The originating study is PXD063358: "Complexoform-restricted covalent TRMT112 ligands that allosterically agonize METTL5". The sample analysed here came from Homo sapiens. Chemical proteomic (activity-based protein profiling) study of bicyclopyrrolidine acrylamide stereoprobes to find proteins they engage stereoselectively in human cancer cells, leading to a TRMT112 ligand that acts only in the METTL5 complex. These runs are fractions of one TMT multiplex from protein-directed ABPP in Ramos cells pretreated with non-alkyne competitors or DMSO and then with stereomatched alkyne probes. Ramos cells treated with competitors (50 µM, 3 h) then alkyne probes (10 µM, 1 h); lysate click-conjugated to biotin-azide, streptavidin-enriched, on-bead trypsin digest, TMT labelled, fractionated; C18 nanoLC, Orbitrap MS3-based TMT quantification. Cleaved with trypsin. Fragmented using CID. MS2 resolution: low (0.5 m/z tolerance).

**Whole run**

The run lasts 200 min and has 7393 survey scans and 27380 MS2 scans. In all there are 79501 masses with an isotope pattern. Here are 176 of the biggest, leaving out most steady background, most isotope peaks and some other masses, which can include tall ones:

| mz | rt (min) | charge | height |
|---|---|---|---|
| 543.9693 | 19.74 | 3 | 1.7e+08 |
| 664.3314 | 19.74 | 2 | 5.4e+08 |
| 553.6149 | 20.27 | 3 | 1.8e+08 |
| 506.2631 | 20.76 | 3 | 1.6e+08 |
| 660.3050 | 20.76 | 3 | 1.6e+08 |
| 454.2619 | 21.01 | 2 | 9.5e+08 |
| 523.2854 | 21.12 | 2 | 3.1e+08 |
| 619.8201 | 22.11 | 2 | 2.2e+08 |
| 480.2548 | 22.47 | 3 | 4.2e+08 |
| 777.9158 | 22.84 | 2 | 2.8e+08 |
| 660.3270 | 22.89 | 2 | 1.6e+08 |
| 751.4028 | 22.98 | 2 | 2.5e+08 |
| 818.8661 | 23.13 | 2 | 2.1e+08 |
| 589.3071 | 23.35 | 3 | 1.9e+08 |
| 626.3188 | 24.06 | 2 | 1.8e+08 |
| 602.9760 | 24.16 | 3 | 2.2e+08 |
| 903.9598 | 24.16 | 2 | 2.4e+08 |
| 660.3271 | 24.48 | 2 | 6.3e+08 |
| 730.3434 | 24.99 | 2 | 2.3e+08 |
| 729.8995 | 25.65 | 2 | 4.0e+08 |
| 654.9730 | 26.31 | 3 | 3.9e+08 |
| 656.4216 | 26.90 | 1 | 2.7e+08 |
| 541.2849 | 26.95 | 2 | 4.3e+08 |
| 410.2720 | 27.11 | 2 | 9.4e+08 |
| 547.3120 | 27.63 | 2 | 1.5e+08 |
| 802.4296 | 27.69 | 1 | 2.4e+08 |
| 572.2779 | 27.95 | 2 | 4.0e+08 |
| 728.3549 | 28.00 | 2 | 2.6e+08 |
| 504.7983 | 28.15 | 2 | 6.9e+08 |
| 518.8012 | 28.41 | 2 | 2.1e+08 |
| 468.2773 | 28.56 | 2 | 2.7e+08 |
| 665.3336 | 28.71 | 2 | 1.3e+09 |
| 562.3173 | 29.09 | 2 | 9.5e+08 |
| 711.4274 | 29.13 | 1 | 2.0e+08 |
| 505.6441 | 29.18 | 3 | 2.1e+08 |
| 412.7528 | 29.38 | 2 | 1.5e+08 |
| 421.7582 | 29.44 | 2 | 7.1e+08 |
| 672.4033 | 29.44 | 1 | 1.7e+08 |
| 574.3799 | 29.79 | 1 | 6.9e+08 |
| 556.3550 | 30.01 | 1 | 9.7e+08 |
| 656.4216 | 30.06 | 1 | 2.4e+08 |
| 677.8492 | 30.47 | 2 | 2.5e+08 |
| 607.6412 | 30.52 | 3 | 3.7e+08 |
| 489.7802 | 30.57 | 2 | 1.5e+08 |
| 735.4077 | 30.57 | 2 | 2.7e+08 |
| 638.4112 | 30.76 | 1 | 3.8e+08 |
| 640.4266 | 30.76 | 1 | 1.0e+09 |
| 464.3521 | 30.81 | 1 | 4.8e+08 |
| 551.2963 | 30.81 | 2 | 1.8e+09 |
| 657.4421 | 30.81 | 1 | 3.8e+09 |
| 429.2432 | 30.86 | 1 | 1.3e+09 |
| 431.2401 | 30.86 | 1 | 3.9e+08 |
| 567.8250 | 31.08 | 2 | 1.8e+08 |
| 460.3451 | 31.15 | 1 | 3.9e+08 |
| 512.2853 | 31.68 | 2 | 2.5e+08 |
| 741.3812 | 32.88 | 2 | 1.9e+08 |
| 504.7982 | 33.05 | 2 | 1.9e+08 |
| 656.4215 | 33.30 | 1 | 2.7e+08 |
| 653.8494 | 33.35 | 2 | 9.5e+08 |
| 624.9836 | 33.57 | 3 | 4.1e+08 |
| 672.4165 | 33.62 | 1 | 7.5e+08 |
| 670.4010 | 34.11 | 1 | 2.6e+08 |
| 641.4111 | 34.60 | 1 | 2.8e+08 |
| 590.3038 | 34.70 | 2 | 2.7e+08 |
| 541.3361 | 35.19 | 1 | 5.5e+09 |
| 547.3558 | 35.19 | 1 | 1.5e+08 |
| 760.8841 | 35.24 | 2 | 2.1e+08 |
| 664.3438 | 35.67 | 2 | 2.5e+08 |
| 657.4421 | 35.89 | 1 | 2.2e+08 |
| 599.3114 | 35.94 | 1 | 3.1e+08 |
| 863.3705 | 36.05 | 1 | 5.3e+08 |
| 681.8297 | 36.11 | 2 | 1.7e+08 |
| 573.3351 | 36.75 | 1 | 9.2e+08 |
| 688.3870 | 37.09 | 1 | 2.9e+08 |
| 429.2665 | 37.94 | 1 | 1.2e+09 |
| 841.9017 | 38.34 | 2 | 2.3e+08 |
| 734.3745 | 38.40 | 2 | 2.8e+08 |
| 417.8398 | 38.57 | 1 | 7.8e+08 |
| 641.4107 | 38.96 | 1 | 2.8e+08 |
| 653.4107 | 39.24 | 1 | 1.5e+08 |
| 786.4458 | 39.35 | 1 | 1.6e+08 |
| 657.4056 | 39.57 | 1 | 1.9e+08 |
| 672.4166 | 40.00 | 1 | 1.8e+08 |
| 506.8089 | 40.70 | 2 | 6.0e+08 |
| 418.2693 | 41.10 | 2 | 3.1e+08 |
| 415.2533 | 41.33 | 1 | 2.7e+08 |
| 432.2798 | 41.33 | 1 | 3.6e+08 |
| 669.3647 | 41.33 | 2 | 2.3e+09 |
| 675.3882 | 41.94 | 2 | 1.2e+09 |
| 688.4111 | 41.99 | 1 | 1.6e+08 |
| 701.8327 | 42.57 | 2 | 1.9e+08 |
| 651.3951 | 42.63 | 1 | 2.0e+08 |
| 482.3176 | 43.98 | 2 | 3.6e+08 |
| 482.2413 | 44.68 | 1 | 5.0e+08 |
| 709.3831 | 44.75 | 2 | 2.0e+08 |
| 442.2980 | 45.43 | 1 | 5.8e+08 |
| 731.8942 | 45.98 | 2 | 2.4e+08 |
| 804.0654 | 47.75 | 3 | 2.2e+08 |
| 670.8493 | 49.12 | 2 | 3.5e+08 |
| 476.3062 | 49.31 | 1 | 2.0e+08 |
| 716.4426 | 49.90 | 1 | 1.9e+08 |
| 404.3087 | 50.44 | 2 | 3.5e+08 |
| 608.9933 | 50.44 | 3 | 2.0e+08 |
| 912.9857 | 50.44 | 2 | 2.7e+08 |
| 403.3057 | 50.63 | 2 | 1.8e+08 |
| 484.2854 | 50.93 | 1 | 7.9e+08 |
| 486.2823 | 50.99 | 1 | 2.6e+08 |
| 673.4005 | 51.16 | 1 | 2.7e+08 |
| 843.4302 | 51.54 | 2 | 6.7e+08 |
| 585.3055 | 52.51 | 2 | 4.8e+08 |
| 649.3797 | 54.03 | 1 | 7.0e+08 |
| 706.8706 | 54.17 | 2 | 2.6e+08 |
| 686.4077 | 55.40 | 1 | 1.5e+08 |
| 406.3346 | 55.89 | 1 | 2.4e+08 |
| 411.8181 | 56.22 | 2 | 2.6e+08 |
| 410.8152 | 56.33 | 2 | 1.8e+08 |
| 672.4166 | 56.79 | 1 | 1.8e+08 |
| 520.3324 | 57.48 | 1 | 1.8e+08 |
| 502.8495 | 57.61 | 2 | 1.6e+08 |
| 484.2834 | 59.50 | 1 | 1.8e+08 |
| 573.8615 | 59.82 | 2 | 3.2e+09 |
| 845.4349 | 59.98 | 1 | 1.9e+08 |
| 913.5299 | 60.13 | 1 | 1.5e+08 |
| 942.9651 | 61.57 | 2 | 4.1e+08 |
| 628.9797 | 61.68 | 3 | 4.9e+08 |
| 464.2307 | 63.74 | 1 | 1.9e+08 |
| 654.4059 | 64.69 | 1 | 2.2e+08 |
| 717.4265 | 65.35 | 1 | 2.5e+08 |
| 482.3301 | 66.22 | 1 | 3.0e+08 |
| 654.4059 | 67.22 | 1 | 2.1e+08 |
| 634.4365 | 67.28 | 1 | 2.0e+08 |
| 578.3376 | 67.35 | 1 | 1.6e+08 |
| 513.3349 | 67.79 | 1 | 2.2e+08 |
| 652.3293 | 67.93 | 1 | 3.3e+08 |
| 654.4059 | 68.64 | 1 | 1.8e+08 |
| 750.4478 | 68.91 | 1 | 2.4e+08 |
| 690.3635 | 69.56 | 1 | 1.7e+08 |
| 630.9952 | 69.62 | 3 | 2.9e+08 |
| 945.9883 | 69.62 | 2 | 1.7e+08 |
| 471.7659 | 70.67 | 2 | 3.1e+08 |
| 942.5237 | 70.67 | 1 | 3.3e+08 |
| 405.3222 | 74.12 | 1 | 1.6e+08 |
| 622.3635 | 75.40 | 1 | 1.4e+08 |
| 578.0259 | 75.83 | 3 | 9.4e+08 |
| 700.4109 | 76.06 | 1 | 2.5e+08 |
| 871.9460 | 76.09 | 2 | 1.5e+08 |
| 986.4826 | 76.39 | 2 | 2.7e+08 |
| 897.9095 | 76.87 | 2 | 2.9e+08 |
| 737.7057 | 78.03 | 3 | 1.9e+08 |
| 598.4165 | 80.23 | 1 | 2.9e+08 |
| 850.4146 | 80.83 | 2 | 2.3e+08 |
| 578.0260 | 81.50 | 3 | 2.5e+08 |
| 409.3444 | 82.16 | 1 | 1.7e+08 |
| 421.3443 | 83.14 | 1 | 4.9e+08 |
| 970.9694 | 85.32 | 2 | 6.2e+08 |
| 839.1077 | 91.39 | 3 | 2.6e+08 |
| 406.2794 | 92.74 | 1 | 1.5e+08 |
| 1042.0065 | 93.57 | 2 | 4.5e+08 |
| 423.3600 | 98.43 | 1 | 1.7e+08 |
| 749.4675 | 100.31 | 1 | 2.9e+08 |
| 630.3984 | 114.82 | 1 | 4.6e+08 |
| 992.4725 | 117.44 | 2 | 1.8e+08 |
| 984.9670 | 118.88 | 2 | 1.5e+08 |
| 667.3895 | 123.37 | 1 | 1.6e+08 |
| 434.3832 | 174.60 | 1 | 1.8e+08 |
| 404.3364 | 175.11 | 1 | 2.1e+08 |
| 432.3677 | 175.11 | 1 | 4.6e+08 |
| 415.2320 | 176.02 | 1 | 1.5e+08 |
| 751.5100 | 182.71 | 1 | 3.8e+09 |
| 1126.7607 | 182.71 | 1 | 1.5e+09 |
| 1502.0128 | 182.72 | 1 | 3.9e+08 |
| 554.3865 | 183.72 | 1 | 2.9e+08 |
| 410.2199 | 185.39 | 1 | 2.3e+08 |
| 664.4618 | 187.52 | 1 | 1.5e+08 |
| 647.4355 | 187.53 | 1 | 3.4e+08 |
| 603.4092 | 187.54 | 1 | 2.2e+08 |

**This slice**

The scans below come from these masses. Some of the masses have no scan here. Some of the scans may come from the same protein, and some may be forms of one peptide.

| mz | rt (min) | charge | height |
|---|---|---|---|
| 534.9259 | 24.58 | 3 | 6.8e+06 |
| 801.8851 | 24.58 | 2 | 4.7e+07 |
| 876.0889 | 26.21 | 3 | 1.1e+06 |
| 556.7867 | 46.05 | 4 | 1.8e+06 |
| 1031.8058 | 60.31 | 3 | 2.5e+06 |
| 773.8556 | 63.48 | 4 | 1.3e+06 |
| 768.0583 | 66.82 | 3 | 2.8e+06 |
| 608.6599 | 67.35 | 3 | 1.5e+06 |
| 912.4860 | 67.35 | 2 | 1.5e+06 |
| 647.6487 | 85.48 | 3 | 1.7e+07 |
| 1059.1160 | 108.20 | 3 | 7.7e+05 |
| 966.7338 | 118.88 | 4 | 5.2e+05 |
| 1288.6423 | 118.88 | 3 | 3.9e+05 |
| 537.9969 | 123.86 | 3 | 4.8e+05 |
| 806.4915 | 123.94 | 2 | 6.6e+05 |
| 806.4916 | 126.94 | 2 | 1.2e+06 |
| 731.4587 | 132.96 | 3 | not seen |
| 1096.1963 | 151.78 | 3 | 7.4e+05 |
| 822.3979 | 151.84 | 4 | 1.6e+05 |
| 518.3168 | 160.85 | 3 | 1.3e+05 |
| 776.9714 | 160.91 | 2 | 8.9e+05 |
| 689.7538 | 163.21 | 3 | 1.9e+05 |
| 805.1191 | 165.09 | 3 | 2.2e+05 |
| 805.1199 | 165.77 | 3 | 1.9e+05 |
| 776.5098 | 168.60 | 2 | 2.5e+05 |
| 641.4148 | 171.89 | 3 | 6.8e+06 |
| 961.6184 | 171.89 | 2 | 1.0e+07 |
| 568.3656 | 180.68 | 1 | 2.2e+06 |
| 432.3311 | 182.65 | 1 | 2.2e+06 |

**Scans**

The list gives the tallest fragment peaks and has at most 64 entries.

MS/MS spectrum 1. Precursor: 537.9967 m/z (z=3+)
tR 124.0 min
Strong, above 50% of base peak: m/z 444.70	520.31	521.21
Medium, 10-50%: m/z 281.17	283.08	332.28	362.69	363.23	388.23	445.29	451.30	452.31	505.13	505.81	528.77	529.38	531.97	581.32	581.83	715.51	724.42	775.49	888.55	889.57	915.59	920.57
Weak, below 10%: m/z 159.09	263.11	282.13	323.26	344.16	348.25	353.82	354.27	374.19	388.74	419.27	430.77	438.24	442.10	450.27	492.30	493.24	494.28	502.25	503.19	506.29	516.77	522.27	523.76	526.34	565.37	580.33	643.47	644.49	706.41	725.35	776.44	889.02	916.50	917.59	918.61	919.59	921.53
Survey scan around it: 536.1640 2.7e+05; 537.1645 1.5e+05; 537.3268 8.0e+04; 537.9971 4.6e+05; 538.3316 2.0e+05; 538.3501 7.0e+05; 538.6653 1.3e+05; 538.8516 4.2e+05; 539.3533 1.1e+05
Top hit: [+304.2071]-M[+15.9949]LPLIWSK[+304.2071] [high]
Source protein: Condensin complex subunit 1 (NCAPD2, Q15021)
Interpreted peaks: 159.09 immonium W, 362.69 y3++, 388.23 b4++, 419.27 y4++, 444.70 b5++, 451.30 y1, 520.31 y2-H2O, 528.77 b6-H2O++, 531.97 parent-H2O+++, 565.37 b2, 581.83 b7++, 706.41 y3-H2O, 724.42 y3, 725.35 y3 M+1, 775.49 b4, 776.44 b4 M+1, 888.55 b5

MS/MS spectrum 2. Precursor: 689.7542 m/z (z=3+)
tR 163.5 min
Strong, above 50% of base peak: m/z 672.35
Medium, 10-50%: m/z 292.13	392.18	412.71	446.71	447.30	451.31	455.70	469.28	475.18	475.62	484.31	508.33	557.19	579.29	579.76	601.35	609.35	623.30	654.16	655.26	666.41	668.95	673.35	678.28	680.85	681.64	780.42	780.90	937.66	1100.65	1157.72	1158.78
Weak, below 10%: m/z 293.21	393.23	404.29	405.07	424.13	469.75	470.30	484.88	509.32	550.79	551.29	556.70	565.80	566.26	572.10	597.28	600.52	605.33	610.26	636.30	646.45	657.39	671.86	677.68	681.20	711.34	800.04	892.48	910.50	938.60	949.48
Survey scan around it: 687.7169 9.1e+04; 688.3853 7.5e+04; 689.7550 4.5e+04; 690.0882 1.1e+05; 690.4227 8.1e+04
Top hit: [+304.2071]-VPPLLIYGPFGTGK[+304.2071] [high]
Source protein: 3'-5' exoribonuclease HELZ2 (HELZ2, Q9BYK8)
Interpreted peaks: 404.29 b1, 451.31 y1, 484.31 y7++, 508.33 y2, 509.32 y2 M+1, 550.79 b7++, 565.80 y8++, 579.29 b8++, 609.35 y3, 666.41 y4, 711.34 b4, 780.42 b12++, 800.04 b13-H2O++, 892.48 y6-H2O, 910.50 y6, 937.66 b6, 938.60 b6 M+1, 949.48 y7-H2O, 1100.65 b7, 1157.72 b8, 1158.78 b8 M+1

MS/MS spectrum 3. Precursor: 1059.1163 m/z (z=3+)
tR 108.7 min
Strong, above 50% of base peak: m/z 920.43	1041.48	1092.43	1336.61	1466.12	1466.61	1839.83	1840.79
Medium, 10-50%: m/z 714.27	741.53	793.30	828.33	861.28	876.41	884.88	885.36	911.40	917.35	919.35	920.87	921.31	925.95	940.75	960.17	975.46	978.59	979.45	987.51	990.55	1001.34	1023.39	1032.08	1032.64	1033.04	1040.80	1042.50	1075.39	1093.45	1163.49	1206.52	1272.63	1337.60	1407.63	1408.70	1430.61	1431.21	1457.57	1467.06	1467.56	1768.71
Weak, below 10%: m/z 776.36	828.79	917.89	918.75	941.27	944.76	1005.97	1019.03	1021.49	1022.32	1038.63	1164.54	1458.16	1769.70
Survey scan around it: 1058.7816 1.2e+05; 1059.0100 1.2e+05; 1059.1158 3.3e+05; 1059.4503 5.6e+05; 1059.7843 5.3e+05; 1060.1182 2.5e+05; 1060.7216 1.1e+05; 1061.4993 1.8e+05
Top hit: [+304.2071]-DMYM[+15.9949]ESEGGDGYLAPENGYLM[+15.9949]EAAPE [medium]; else [+304.2071]-DM[+15.9949]YMESEGGDGYLAPENGYLM[+15.9949]EAAPE [very low]
Source protein: U1 small nuclear ribonucleoprotein 70 kDa (SNRNP70, P08621)
Interpreted peaks (top candidate): 714.27 b3, 776.36 y7, 861.28 b4, 884.88 b13++, 911.40 b14-H2O++, 920.43 b14++, 960.17 b15-H2O++, 990.55 b5, 1206.52 b7, 1336.61 y12, 1337.60 y12 M+1, 1407.63 y13, 1408.70 y13 M+1, 1430.61 b23++, 1466.12 b24++, 1768.71 b13, 1769.70 b13 M+1, 1839.83 b14, 1840.79 b14 M+1

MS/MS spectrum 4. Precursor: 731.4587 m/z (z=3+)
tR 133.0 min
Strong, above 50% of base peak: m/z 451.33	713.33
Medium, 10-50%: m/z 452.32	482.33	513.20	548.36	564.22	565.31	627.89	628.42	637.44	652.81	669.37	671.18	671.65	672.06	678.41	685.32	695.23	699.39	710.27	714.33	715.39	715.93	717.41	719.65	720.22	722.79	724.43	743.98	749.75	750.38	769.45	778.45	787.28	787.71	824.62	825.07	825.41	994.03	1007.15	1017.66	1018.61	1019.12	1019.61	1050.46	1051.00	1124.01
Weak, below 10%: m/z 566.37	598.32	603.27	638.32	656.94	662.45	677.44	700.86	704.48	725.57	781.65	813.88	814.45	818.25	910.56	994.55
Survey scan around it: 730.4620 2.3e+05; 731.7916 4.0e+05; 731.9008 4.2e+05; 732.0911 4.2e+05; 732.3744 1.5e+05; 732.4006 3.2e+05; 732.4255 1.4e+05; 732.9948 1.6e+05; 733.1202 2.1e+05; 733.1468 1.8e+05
Top hit: [+304.2071]-K[+304.2071]LIYQTLSWK[+304.2071] [high]
Source protein: Poly(A)-specific ribonuclease PARN (PARN, O95453)
Interpreted peaks: 451.33 y1, 452.32 y1 M+1, 564.22 b4++, 627.89 b5++, 637.44 y2, 672.06 y8++, 678.41 b6++, 724.43 y3, 725.57 y3 M+1, 778.45 b8++

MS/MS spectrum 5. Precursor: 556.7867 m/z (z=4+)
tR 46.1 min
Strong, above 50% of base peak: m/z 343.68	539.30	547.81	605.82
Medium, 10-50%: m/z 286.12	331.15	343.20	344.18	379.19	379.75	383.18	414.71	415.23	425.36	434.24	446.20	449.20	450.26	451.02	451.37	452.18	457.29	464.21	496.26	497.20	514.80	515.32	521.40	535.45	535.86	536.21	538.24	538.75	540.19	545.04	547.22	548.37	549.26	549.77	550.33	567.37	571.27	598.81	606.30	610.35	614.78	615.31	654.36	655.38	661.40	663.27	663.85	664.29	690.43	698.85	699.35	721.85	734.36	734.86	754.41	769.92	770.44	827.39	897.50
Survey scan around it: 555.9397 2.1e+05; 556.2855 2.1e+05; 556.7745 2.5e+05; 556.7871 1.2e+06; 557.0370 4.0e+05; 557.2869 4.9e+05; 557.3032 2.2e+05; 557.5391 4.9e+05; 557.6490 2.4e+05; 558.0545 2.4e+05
Top hit: [+304.2071]-EHDAAAESLVDQSAALHR [high]
Source protein: Suppressor of IKBKE 1 (SIKE1, Q9BRV8)
Interpreted peaks: 286.12 b2++, 343.68 b3++, 379.19 b4++, 414.71 b5++, 425.36 y3, 434.24 b1, 450.26 b6++, 496.26 y4, 497.20 y4 M+1, 514.80 b7++, 549.26 y5-H2O, 567.37 y5, 571.27 b2, 598.81 y11++, 605.82 b9-H2O++, 614.78 b9++, 654.36 y6, 655.38 y6 M+1, 663.27 y12++, 664.29 b10++, 698.85 y13++, 721.85 b11++, 734.36 y14++, 769.92 y15++, 827.39 y16++, 897.50 y8

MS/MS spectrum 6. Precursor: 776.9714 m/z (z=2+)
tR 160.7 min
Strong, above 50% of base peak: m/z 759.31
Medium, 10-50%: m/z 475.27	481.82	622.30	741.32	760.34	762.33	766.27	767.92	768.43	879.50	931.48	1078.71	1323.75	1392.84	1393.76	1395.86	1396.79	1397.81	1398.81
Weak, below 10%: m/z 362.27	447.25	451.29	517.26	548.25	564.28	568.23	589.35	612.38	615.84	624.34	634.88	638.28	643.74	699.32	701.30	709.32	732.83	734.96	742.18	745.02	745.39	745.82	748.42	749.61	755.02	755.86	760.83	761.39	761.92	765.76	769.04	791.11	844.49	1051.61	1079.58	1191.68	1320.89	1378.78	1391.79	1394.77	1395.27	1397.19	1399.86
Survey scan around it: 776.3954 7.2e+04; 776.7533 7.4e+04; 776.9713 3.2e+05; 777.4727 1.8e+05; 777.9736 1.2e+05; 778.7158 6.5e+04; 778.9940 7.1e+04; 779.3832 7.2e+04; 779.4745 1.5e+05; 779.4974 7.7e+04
Top hit: [+304.2071]-GLFSGLTATLLR [high]
Source protein: Mitochondrial glycine transporter (SLC25A38, Q96DW6)
Interpreted peaks: 362.27 b1, 447.25 a2, 475.27 b2, 622.30 b3, 709.32 b4, 748.42 b5-H2O, 766.27 b5, 767.92 parent-H2O++, 844.49 y8, 879.50 b6, 931.48 y9, 1051.61 b8, 1078.71 y10, 1079.58 y10 M+1, 1191.68 y11, 1378.78 b11

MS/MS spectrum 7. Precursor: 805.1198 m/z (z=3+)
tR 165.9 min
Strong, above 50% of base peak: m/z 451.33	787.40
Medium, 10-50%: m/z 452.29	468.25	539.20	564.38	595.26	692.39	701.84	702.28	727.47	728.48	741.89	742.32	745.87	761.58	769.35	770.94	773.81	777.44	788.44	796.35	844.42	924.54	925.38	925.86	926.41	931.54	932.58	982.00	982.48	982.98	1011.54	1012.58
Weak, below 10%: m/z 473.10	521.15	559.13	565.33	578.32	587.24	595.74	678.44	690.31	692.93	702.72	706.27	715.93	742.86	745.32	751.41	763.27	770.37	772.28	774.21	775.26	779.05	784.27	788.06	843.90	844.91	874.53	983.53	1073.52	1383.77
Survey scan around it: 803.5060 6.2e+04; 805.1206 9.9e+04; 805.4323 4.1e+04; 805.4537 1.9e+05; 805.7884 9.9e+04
Top hit: [+304.2071]-YPLVFSPQM[+15.9949]VGFYIK[+304.2071] [high]
Source protein: Small subunit processome component 20 homolog (UTP20, O75691)
Interpreted peaks: 451.33 y1, 452.29 y1 M+1, 468.25 b1, 564.38 y2, 678.44 b3, 692.39 b9++, 702.28 y9++, 727.47 y3, 728.48 y3 M+1, 741.89 b10++, 745.87 y10++, 761.58 b11-H2O++, 777.44 b4, 844.42 b12++, 874.53 y4, 924.54 b5, 925.38 b5 M+1, 925.86 b13++, 931.54 y5, 932.58 y5 M+1, 982.00 b14++, 1011.54 b6, 1012.58 y6-H2O, 1383.77 b9

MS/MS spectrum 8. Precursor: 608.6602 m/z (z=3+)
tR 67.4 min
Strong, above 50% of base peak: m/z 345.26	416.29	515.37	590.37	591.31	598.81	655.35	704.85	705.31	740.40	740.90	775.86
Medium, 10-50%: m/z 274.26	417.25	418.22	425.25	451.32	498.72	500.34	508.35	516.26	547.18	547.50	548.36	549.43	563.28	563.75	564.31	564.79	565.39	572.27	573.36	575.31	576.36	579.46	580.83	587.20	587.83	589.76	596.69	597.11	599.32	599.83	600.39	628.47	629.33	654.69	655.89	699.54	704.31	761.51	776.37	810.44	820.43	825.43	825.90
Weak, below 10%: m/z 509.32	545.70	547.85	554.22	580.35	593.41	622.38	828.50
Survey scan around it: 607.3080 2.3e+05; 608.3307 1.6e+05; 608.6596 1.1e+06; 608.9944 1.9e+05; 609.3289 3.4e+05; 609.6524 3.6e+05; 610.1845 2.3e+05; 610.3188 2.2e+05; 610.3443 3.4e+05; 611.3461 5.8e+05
Top hit: [+304.2071]-ETSSTGEEALVAAVR [high]
Source protein: Nucleolar protein 6 (NOL6, Q9H6R4)
Interpreted peaks: 274.26 y2, 345.26 y3, 416.29 y4, 417.25 y4 M+1, 515.37 y5, 516.26 y5 M+1, 563.28 b8++, 598.81 b9++, 622.38 b3, 628.47 y6, 629.33 y6 M+1, 655.35 b10++, 699.54 y7, 704.85 b11++, 740.40 b12++, 775.86 b13++, 810.44 b5, 825.43 b14++, 828.50 y8

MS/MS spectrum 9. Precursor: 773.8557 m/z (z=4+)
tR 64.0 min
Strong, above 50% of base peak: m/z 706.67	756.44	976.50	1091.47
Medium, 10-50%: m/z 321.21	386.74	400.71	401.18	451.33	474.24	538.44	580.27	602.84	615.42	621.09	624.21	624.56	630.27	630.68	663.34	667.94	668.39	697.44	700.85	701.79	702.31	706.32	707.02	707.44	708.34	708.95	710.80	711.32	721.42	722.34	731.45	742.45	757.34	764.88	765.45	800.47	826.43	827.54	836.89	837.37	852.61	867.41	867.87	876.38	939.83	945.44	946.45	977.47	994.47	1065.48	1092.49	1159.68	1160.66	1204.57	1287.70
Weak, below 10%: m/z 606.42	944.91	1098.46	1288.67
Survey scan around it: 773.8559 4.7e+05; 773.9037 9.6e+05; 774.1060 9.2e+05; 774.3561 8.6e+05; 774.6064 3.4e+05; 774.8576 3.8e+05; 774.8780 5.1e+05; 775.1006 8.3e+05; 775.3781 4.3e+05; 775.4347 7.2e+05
Top hit: [+304.2071]-EATGHFQESEPFSHIDPEESEETR [high]
Source protein: Condensin complex subunit 1 (NCAPD2, Q15021)
Interpreted peaks: 400.71 b5++, 474.24 b6++, 538.44 b7++, 602.84 b8++ or y10++, 606.42 b3, 621.09 y5, 663.34 b4, 706.67 b16+++, 710.80 b10++, 800.47 b5, 836.89 y14++, 876.38 b13++, 944.91 y16++ or b14++, 976.50 y8, 977.47 y8 M+1, 1091.47 y9, 1092.49 y9 M+1, 1204.57 y10 or b8

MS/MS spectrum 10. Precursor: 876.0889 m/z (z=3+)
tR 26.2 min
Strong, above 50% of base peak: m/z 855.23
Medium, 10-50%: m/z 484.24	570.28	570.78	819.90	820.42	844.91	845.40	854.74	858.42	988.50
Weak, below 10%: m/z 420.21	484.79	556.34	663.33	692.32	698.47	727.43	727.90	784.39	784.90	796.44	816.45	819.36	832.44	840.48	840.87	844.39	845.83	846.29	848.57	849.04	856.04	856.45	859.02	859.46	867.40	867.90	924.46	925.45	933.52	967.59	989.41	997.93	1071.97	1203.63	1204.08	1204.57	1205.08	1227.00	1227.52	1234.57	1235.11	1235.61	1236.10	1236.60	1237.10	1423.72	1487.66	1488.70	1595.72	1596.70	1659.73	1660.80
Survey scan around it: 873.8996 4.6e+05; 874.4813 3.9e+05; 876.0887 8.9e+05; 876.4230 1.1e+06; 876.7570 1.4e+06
Top hit: [+304.2071]-DK[+304.2071]DGDGEGAGGAPEEM[+15.9949]PVDR [high]
Source protein: Retinoic acid receptor RXR-beta (RXRB, P28702)
Interpreted peaks: 420.21 b1, 484.24 b3++, 570.28 b5++, 727.43 b9++, 784.39 b11++, 819.90 b12++, 967.59 b3, 988.50 y8, 989.41 y8 M+1, 1487.66 y15, 1488.70 y15 M+1, 1659.73 y17, 1660.80 y17 M+1

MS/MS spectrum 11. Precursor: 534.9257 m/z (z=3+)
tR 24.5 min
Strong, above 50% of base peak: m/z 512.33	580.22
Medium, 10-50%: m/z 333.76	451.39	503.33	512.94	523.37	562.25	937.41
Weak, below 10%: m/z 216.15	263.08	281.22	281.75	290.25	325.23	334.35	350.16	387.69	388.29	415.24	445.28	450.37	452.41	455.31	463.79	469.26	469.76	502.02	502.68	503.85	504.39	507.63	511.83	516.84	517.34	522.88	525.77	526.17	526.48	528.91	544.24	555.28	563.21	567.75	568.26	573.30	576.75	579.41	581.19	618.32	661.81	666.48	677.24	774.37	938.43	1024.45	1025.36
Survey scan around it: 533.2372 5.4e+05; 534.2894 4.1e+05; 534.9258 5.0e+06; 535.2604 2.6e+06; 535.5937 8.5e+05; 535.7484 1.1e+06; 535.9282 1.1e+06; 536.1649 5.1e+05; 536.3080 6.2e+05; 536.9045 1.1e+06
Top hit: M[+15.9949]DSTEPPYSQK[+304.2071] [high]
Source protein: Elongation factor 1-alpha 1 (EEF1A1, P68104) (or a close relative)
Interpreted peaks: 290.25 y2++, 333.76 y3++, 451.39 y1, 452.41 y1 M+1, 463.79 y5++, 469.26 b8++, 503.33 y6-H2O++, 512.33 y6++, 512.94 b9++, 562.25 b5-H2O, 563.21 b5-H2O M+1, 579.41 y2, 580.22 b5, 581.19 b5 M+1, 666.48 y3, 774.37 b7, 937.41 b8, 938.43 b8 M+1, 1024.45 b9, 1025.36 b9 M+1

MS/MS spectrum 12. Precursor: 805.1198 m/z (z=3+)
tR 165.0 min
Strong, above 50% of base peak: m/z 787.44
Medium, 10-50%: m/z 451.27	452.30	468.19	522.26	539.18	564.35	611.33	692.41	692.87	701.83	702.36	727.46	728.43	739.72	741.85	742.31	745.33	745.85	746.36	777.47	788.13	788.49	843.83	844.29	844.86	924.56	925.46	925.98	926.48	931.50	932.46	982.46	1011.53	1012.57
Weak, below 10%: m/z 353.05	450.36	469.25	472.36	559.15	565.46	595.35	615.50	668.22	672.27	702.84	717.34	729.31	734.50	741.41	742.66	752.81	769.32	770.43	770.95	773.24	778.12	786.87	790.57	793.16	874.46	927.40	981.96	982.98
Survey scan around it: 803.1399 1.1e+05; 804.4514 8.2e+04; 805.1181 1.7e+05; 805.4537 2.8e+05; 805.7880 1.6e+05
Same precursor as scan 7. Shared peaks include scan 7's b14++, y1, y2, y3, y4, y5, y9++ and y10++.
Top hit: [+304.2071]-YPLVFSPQM[+15.9949]VGFYIK[+304.2071] [high]
Source protein: Small subunit processome component 20 homolog (UTP20, O75691)
Interpreted peaks: 451.27 y1, 452.30 y1 M+1, 468.19 b1, 564.35 y2, 565.46 y2 M+1, 692.41 b9++, 702.36 y9++, 727.46 y3, 728.43 y3 M+1, 741.85 b10++, 745.85 y10++, 777.47 b4, 843.83 b12++, 874.46 y4, 924.56 b5, 925.98 b13++, 931.50 y5, 982.46 b14++, 1011.53 b6

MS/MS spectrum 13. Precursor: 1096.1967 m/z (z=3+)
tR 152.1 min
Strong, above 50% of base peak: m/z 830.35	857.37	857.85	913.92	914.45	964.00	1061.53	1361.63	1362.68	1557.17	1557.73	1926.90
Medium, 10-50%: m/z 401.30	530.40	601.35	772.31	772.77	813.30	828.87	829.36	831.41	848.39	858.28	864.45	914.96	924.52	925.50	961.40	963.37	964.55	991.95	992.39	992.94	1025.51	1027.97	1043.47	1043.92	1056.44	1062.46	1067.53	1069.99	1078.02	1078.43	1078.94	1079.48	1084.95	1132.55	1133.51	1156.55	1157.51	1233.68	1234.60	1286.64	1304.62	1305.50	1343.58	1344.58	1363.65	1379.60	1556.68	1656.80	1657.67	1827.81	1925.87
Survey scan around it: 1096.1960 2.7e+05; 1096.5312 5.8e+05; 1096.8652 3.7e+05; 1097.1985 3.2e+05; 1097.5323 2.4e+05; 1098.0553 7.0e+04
Top hit: [+304.2071]-NTSSETTMEEELGLVGATADDTEAELIR [fairly high]
Source protein: Condensin complex subunit 1 (NCAPD2, Q15021)
Interpreted peaks: 401.30 y3, 530.40 y4, 601.35 y5, 828.87 b12++, 831.41 y7, 913.92 b14++, 924.52 b6, 963.37 b15++, 991.95 b16++, 1025.51 b7, 1027.97 b17++, 1043.47 y9-H2O, 1061.53 y9, 1062.46 y9 M+1, 1078.43 b18++, 1132.55 y10, 1133.51 y10 M+1, 1156.55 b8, 1157.51 b8 M+1, 1233.68 y11, 1234.60 y11 M+1, 1286.64 y12-H2O, 1304.62 y12, 1305.50 y12 M+1, 1343.58 b23++, 1361.63 y13, 1362.68 y13 M+1, 1379.60 b24++, 1557.17 b27++, 1656.80 b12, 1657.67 b12 M+1, 1925.87 b15, 1926.90 b15 M+1

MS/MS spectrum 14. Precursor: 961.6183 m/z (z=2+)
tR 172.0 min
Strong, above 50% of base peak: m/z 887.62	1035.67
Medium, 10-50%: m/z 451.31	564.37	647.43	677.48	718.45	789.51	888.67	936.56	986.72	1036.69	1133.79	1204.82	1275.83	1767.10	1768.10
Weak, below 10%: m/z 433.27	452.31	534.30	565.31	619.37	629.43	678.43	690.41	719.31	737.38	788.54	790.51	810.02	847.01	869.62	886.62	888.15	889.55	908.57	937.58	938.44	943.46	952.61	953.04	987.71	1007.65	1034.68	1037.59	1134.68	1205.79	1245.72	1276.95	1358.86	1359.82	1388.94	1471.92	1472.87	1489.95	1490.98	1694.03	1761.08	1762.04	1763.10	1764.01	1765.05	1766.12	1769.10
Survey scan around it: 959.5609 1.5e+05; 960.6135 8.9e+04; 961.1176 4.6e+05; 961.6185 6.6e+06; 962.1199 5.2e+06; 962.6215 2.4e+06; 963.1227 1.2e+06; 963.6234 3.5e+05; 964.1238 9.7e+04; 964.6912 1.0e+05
Top hit: [+304.2071]-QTLAAFVPLLLK[+304.2071] [high]
Source protein: Condensin complex subunit 1 (NCAPD2, Q15021)
Interpreted peaks: 451.31 y1, 452.31 y1 M+1, 534.30 b2, 564.37 y2, 565.31 y2 M+1, 619.37 a3, 629.43 b3-H2O, 647.43 b3, 677.48 y3, 678.43 y3 M+1, 690.41 a4, 718.45 b4, 719.31 b4 M+1, 789.51 b5, 869.62 y5-H2O, 887.62 y5, 908.57 a6, 936.56 b6, 937.58 b6 M+1, 952.61 parent-H2O++, 986.72 y6, 987.71 y6 M+1, 1007.65 a7, 1035.67 b7, 1036.69 b7 M+1, 1133.79 y7, 1134.68 y7 M+1, 1204.82 y8, 1205.79 y8 M+1, 1245.72 b9, 1275.83 y9, 1276.95 y9 M+1, 1358.86 b10, 1359.82 b10 M+1, 1388.94 y10, 1471.92 b11, 1489.95 y11, 1490.98 y11 M+1

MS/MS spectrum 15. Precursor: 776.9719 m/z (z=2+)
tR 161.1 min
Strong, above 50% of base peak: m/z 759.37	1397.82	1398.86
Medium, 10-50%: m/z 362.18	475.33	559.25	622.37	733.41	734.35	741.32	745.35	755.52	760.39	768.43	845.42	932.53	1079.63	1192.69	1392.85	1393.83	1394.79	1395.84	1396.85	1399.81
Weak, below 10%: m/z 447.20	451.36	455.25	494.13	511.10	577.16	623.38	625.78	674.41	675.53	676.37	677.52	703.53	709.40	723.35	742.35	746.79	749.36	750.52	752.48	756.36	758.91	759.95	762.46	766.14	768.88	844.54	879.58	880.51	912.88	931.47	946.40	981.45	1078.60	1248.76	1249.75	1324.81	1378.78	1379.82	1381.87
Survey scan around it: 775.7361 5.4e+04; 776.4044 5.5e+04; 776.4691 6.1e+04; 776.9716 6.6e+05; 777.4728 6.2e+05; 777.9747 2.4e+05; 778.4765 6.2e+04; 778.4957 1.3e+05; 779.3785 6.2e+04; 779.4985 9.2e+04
Same precursor as scan 6 and at about the same time. The peaks in common include scan 6's b2, b3, b4, b6, b11, y8, y9 and y10.
Top hit: [+304.2071]-GLFSGLTATLLR [fairly high]
Source protein: Mitochondrial glycine transporter (SLC25A38, Q96DW6)
Interpreted peaks: 362.18 b1, 447.20 a2, 475.33 b2, 622.37 b3, 674.41 y6, 709.40 b4, 768.43 parent-H2O++, 844.54 y8, 879.58 b6, 931.47 y9, 1078.60 y10, 1378.78 b11, 1379.82 b11 M+1

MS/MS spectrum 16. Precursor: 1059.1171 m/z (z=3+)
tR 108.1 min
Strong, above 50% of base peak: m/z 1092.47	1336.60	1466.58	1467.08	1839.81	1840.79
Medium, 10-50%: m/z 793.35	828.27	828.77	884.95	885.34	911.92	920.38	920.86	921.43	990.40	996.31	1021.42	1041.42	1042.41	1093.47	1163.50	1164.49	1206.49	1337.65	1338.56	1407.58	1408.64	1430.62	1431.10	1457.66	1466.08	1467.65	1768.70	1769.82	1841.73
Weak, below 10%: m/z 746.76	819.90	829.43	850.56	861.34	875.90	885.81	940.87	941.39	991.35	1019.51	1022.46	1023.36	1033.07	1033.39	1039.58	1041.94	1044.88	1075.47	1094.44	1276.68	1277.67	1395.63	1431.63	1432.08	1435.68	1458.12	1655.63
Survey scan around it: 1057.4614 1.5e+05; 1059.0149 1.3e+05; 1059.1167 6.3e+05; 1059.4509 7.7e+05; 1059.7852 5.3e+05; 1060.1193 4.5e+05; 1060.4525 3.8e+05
Top hit: [+304.2071]-DM[+15.9949]YMESEGGDGYLAPENGYLM[+15.9949]EAAPE [low]; else [+304.2071]-DMYM[+15.9949]ESEGGDGYLAPENGYLM[+15.9949]EAAPE [very low]
Source protein: U1 small nuclear ribonucleoprotein 70 kDa (SNRNP70, P08621)
Interpreted peaks (top candidate): 746.76 b11++, 828.27 b12++, 861.34 b4, 875.90 b13-H2O++, 884.95 b13++, 920.38 b14++, 990.40 b5, 991.35 b5 M+1, 996.31 y9, 1033.39 b16++, 1092.47 y10-H2O, 1093.47 y10-H2O M+1, 1206.49 b7, 1336.60 y12, 1337.65 y12 M+1, 1407.58 y13, 1408.64 y13 M+1, 1431.10 b23++, 1435.68 b10, 1466.58 b24++, 1655.63 b12, 1768.70 b13, 1769.82 b13 M+1, 1839.81 b14, 1840.79 b14 M+1

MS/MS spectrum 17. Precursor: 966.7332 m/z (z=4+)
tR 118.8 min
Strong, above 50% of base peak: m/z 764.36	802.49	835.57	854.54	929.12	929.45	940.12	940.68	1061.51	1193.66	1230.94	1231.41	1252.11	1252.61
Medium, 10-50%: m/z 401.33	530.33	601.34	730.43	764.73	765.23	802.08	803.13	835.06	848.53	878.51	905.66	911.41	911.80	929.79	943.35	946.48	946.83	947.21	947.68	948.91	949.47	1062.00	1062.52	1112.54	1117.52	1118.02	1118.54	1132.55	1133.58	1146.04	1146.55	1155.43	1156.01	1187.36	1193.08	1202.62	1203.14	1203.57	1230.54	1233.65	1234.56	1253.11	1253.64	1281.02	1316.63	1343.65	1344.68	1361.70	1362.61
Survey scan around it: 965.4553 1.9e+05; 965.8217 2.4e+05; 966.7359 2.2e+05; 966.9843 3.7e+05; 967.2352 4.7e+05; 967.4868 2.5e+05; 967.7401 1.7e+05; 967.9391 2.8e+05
Relative to scan 13, the neutral mass is about 577.34 Da heavier. Shared peaks include scan 13's y3, y4, y5, y9, y10, y11 and y13. Shifted by that mass, divided by the ion's charge: that scan's b12++ to 1117.52 (b14++ here), b14++ to 1202.62 (b16++ here), b16++ to 1281.02 (b18++ here), b17++ to 1316.63 (b19++ here).
Top hit: [+304.2071]-EK[+304.2071]NTSSETTM[+15.9949]EEELGLVGATADDTEAELIR [fairly high]
Source protein: Condensin complex subunit 1 (NCAPD2, Q15021)
Interpreted peaks: 401.33 y3, 530.33 y4, 601.34 y5, 730.43 y6, 848.53 b2-H2O, 946.48 y8, 1061.51 y9, 1117.52 b14++, 1132.55 y10, 1133.58 y10 M+1, 1146.55 b15++, 1202.62 b16++, 1233.65 y11, 1234.56 y11 M+1, 1252.61 b17++, 1281.02 b18++, 1316.63 b19++, 1361.70 y13, 1362.61 y13 M+1

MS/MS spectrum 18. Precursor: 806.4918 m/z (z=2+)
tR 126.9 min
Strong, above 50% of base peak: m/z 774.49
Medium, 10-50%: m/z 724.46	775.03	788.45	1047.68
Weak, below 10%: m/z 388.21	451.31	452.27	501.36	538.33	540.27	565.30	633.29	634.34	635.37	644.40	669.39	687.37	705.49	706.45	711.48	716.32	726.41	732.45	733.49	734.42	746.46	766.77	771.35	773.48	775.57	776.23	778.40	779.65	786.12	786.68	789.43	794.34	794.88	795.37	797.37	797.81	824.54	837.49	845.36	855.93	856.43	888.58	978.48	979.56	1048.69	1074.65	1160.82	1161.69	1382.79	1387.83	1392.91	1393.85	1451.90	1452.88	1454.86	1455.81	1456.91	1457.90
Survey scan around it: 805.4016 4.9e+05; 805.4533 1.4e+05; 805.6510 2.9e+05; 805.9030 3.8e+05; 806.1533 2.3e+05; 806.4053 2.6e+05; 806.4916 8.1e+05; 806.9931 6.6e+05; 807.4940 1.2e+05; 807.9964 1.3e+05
The same neutral mass as scan 1, in a different charge state, but 3 min later. Recurring here: scan 1's b2, b5, y1 and y3.
Top hit: [+304.2071]-M[+15.9949]LPLIWSK[+304.2071] [high]
Source protein: Condensin complex subunit 1 (NCAPD2, Q15021)
Interpreted peaks: 451.31 y1, 452.27 b1, 538.33 y2, 565.30 b2, 634.34 a3, 644.40 b3-H2O, 706.45 y3-H2O, 724.46 y3, 837.49 y4, 888.58 b5, 1047.68 y6, 1048.69 y6 M+1, 1074.65 b6, 1160.82 y7, 1161.69 b7

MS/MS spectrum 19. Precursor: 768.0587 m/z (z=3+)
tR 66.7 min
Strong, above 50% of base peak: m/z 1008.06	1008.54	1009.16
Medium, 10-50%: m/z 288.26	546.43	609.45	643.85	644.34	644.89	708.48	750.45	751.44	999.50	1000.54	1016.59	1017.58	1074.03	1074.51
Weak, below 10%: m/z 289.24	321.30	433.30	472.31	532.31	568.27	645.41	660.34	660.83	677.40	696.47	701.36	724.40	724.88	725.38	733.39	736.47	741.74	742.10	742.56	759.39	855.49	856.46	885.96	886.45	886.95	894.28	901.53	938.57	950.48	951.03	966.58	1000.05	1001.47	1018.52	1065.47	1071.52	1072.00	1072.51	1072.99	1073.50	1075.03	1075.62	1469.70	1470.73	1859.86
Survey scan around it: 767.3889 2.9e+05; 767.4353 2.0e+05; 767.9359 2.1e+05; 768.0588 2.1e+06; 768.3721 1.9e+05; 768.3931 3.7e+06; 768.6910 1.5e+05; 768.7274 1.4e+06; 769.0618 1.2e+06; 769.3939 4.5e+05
Top hit: [+304.2071]-QLPEEDFRQPPEEDLR [high]
Source protein: RNA-binding protein 12B (RBM12B, Q8IXT5)
Interpreted peaks: 288.26 y2, 433.30 b1, 532.31 y4, 546.43 b2, 643.85 y10++, 660.34 b8++, 701.36 y11++, 724.40 b9++, 855.49 y7, 856.46 y7 M+1, 885.96 b12++, 901.53 b5, 950.48 b13++, 966.58 y8-NH3, 1008.06 b14++, 1016.59 b6, 1017.58 b6 M+1

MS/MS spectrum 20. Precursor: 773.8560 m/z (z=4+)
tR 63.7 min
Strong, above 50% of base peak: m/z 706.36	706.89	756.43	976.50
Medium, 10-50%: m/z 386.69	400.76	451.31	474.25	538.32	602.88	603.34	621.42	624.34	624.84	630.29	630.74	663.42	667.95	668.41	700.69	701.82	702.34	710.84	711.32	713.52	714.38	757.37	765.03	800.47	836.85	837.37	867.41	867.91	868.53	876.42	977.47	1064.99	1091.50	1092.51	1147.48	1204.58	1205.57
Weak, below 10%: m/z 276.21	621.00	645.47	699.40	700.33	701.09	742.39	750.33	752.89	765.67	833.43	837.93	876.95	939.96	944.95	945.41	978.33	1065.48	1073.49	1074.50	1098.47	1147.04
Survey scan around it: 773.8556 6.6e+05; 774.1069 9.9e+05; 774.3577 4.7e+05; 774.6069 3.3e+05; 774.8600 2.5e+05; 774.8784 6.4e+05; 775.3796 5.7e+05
The same precursor as scan 9 and at about the same time. Recurring here: that scan's b6++, b7++, b10++, b13++, y5, y8, y9 and y14++.
Top hit: [+304.2071]-EATGHFQESEPFSHIDPEESEETR [high]
Source protein: Condensin complex subunit 1 (NCAPD2, Q15021)
Interpreted peaks: 276.21 y2, 400.76 b5++, 474.25 b6++, 538.32 b7++, 602.88 b8++ or y10++, 621.42 y5, 663.42 b4, 710.84 b10++, 750.33 y6, 800.47 b5, 836.85 y14++, 867.41 b13-H2O++, 876.42 b13++, 944.95 y16++ or b14++, 976.50 y8, 977.47 y8 M+1, 1073.49 y18++ or y9-H2O, 1091.50 y9, 1092.51 y9 M+1, 1147.04 y19++, 1204.58 y10, 1205.57 y10 M+1

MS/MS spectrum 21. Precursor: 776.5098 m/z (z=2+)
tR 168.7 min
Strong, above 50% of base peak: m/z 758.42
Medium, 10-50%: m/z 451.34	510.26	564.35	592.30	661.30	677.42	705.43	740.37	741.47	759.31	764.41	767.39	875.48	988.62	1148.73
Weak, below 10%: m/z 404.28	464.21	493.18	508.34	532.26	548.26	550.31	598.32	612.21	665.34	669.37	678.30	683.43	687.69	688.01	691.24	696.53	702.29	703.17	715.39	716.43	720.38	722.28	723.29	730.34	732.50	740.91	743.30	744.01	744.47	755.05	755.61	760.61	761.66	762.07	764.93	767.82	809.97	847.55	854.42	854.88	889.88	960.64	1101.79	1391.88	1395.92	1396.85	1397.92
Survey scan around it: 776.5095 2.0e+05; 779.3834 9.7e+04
Top hit: [+304.2071]-VGMLAVLLK[+304.2071] [high]
Source protein: Mitochondrial glycine transporter (SLC25A38, Q96DW6)
Interpreted peaks: 404.28 b1, 451.34 y1, 564.35 y2 or a3, 592.30 b3, 677.42 y3, 678.30 y3 M+1, 705.43 b4, 758.42 b5-H2O, 759.31 b5-H2O M+1, 767.39 parent-H2O++, 875.48 b6, 988.62 b7, 1101.79 b8, 1148.73 y8

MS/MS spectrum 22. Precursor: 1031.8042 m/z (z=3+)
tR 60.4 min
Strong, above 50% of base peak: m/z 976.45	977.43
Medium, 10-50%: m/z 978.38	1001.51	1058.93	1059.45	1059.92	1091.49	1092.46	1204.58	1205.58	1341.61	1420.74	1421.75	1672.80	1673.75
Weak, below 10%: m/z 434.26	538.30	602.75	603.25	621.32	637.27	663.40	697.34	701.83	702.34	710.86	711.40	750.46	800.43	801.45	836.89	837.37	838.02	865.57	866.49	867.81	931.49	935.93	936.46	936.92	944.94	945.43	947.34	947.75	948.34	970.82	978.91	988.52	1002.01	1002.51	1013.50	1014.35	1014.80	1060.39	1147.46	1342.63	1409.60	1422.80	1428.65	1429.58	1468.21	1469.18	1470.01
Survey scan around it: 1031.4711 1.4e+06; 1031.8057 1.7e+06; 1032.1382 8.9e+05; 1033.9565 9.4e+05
Against scan 20, this peptide measures about 1.00 Da heavier. The peaks in common include that scan's b4, b5, y5, y6, y8, y9, y10 and y19++.
Top hit: [+304.2071]-EATGHFQ[+0.9840]ESEPFSHIDPEESEETR [medium]; else [+304.2071]-EATGHFQESEPFSHIDPEESEETR with an M+1 precursor [very low]
Source protein: Condensin complex subunit 1 (NCAPD2, Q15021)
Interpreted peaks (top candidate): 434.26 b1, 602.75 y10++, 621.32 y5, 663.40 b4, 711.40 b10++, 750.46 y6, 800.43 b5, 801.45 b5 M+1, 837.37 y14++, 944.94 y16++, 976.45 y8, 977.43 y8 M+1, 1002.01 b15++, 1059.45 b16++, 1091.49 y9, 1092.46 y9 M+1, 1147.46 y19++, 1204.58 y10, 1341.61 y11, 1342.63 y11 M+1, 1409.60 b22++, 1428.65 y12, 1429.58 y12 M+1, 1672.80 y14, 1673.75 y14 M+1

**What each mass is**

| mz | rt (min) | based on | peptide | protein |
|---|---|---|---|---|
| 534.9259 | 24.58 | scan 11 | M[+15.9949]DSTEPPYSQK[+304.2071] | EEF1A1 (or a close relative) |
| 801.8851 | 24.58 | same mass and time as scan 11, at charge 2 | M[+15.9949]DSTEPPYSQK[+304.2071] | EEF1A1 (or a close relative) |
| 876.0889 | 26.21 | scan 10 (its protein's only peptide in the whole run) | [+304.2071]-DK[+304.2071]DGDGEGAGGAPEEM[+15.9949]PVDR | RXRB (rests on one peptide) |
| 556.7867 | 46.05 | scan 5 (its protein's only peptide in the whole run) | [+304.2071]-EHDAAAESLVDQSAALHR | SIKE1 (rests on one peptide) |
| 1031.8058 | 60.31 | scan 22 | [+304.2071]-EATGHFQ[+0.9840]ESEPFSHIDPEESEETR (uncertain) | NCAPD2 |
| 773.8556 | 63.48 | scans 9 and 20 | [+304.2071]-EATGHFQESEPFSHIDPEESEETR | NCAPD2 |
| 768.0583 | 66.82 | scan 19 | [+304.2071]-QLPEEDFRQPPEEDLR | RBM12B |
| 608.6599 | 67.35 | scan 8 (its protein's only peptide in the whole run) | [+304.2071]-ETSSTGEEALVAAVR | NOL6 (rests on one peptide) |
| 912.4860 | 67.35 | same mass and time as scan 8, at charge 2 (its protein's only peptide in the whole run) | [+304.2071]-ETSSTGEEALVAAVR | NOL6 (rests on one peptide) |
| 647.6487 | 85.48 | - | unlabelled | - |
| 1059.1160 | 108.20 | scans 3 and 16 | [+304.2071]-DMYM[+15.9949]ESEGGDGYLAPENGYLM[+15.9949]EAAPE (site uncertain) | SNRNP70 |
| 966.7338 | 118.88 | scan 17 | [+304.2071]-EK[+304.2071]NTSSETTM[+15.9949]EEELGLVGATADDTEAELIR | NCAPD2 |
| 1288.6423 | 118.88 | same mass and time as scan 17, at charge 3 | [+304.2071]-EK[+304.2071]NTSSETTM[+15.9949]EEELGLVGATADDTEAELIR | NCAPD2 |
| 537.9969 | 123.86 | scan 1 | [+304.2071]-M[+15.9949]LPLIWSK[+304.2071] | NCAPD2 |
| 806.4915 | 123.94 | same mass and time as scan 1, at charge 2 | [+304.2071]-M[+15.9949]LPLIWSK[+304.2071] | NCAPD2 |
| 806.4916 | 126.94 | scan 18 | [+304.2071]-M[+15.9949]LPLIWSK[+304.2071] | NCAPD2 |
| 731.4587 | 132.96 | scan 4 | [+304.2071]-K[+304.2071]LIYQTLSWK[+304.2071] | PARN |
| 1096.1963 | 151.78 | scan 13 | [+304.2071]-NTSSETTMEEELGLVGATADDTEAELIR | NCAPD2 |
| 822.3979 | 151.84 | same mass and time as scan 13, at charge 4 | [+304.2071]-NTSSETTMEEELGLVGATADDTEAELIR | NCAPD2 |
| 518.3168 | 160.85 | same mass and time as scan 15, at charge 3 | [+304.2071]-GLFSGLTATLLR | SLC25A38 |
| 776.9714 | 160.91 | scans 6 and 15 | [+304.2071]-GLFSGLTATLLR | SLC25A38 |
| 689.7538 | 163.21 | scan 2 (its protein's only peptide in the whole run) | [+304.2071]-VPPLLIYGPFGTGK[+304.2071] | HELZ2 (rests on one peptide) |
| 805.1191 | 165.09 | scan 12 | [+304.2071]-YPLVFSPQM[+15.9949]VGFYIK[+304.2071] | UTP20 |
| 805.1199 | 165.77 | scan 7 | [+304.2071]-YPLVFSPQM[+15.9949]VGFYIK[+304.2071] | UTP20 |
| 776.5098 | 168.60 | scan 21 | [+304.2071]-VGMLAVLLK[+304.2071] | SLC25A38 |
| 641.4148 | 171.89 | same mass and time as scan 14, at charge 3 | [+304.2071]-QTLAAFVPLLLK[+304.2071] | NCAPD2 |
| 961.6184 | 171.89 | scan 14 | [+304.2071]-QTLAAFVPLLLK[+304.2071] | NCAPD2 |
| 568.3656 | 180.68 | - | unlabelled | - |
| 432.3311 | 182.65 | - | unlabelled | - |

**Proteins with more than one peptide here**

- Scans 1, 9, 13, 14, 17, 18, 20 and 22: 5 peptides of Condensin complex subunit 1 (NCAPD2, Q15021). These scans cover residues 538-561, 678-685, 968-997 and 1009-1020 of its 1401 residues.
- Scans 6, 15 and 21: 2 peptides of Mitochondrial glycine transporter (SLC25A38, Q96DW6). These scans cover residues 68-76 and 176-187 of its 304 residues.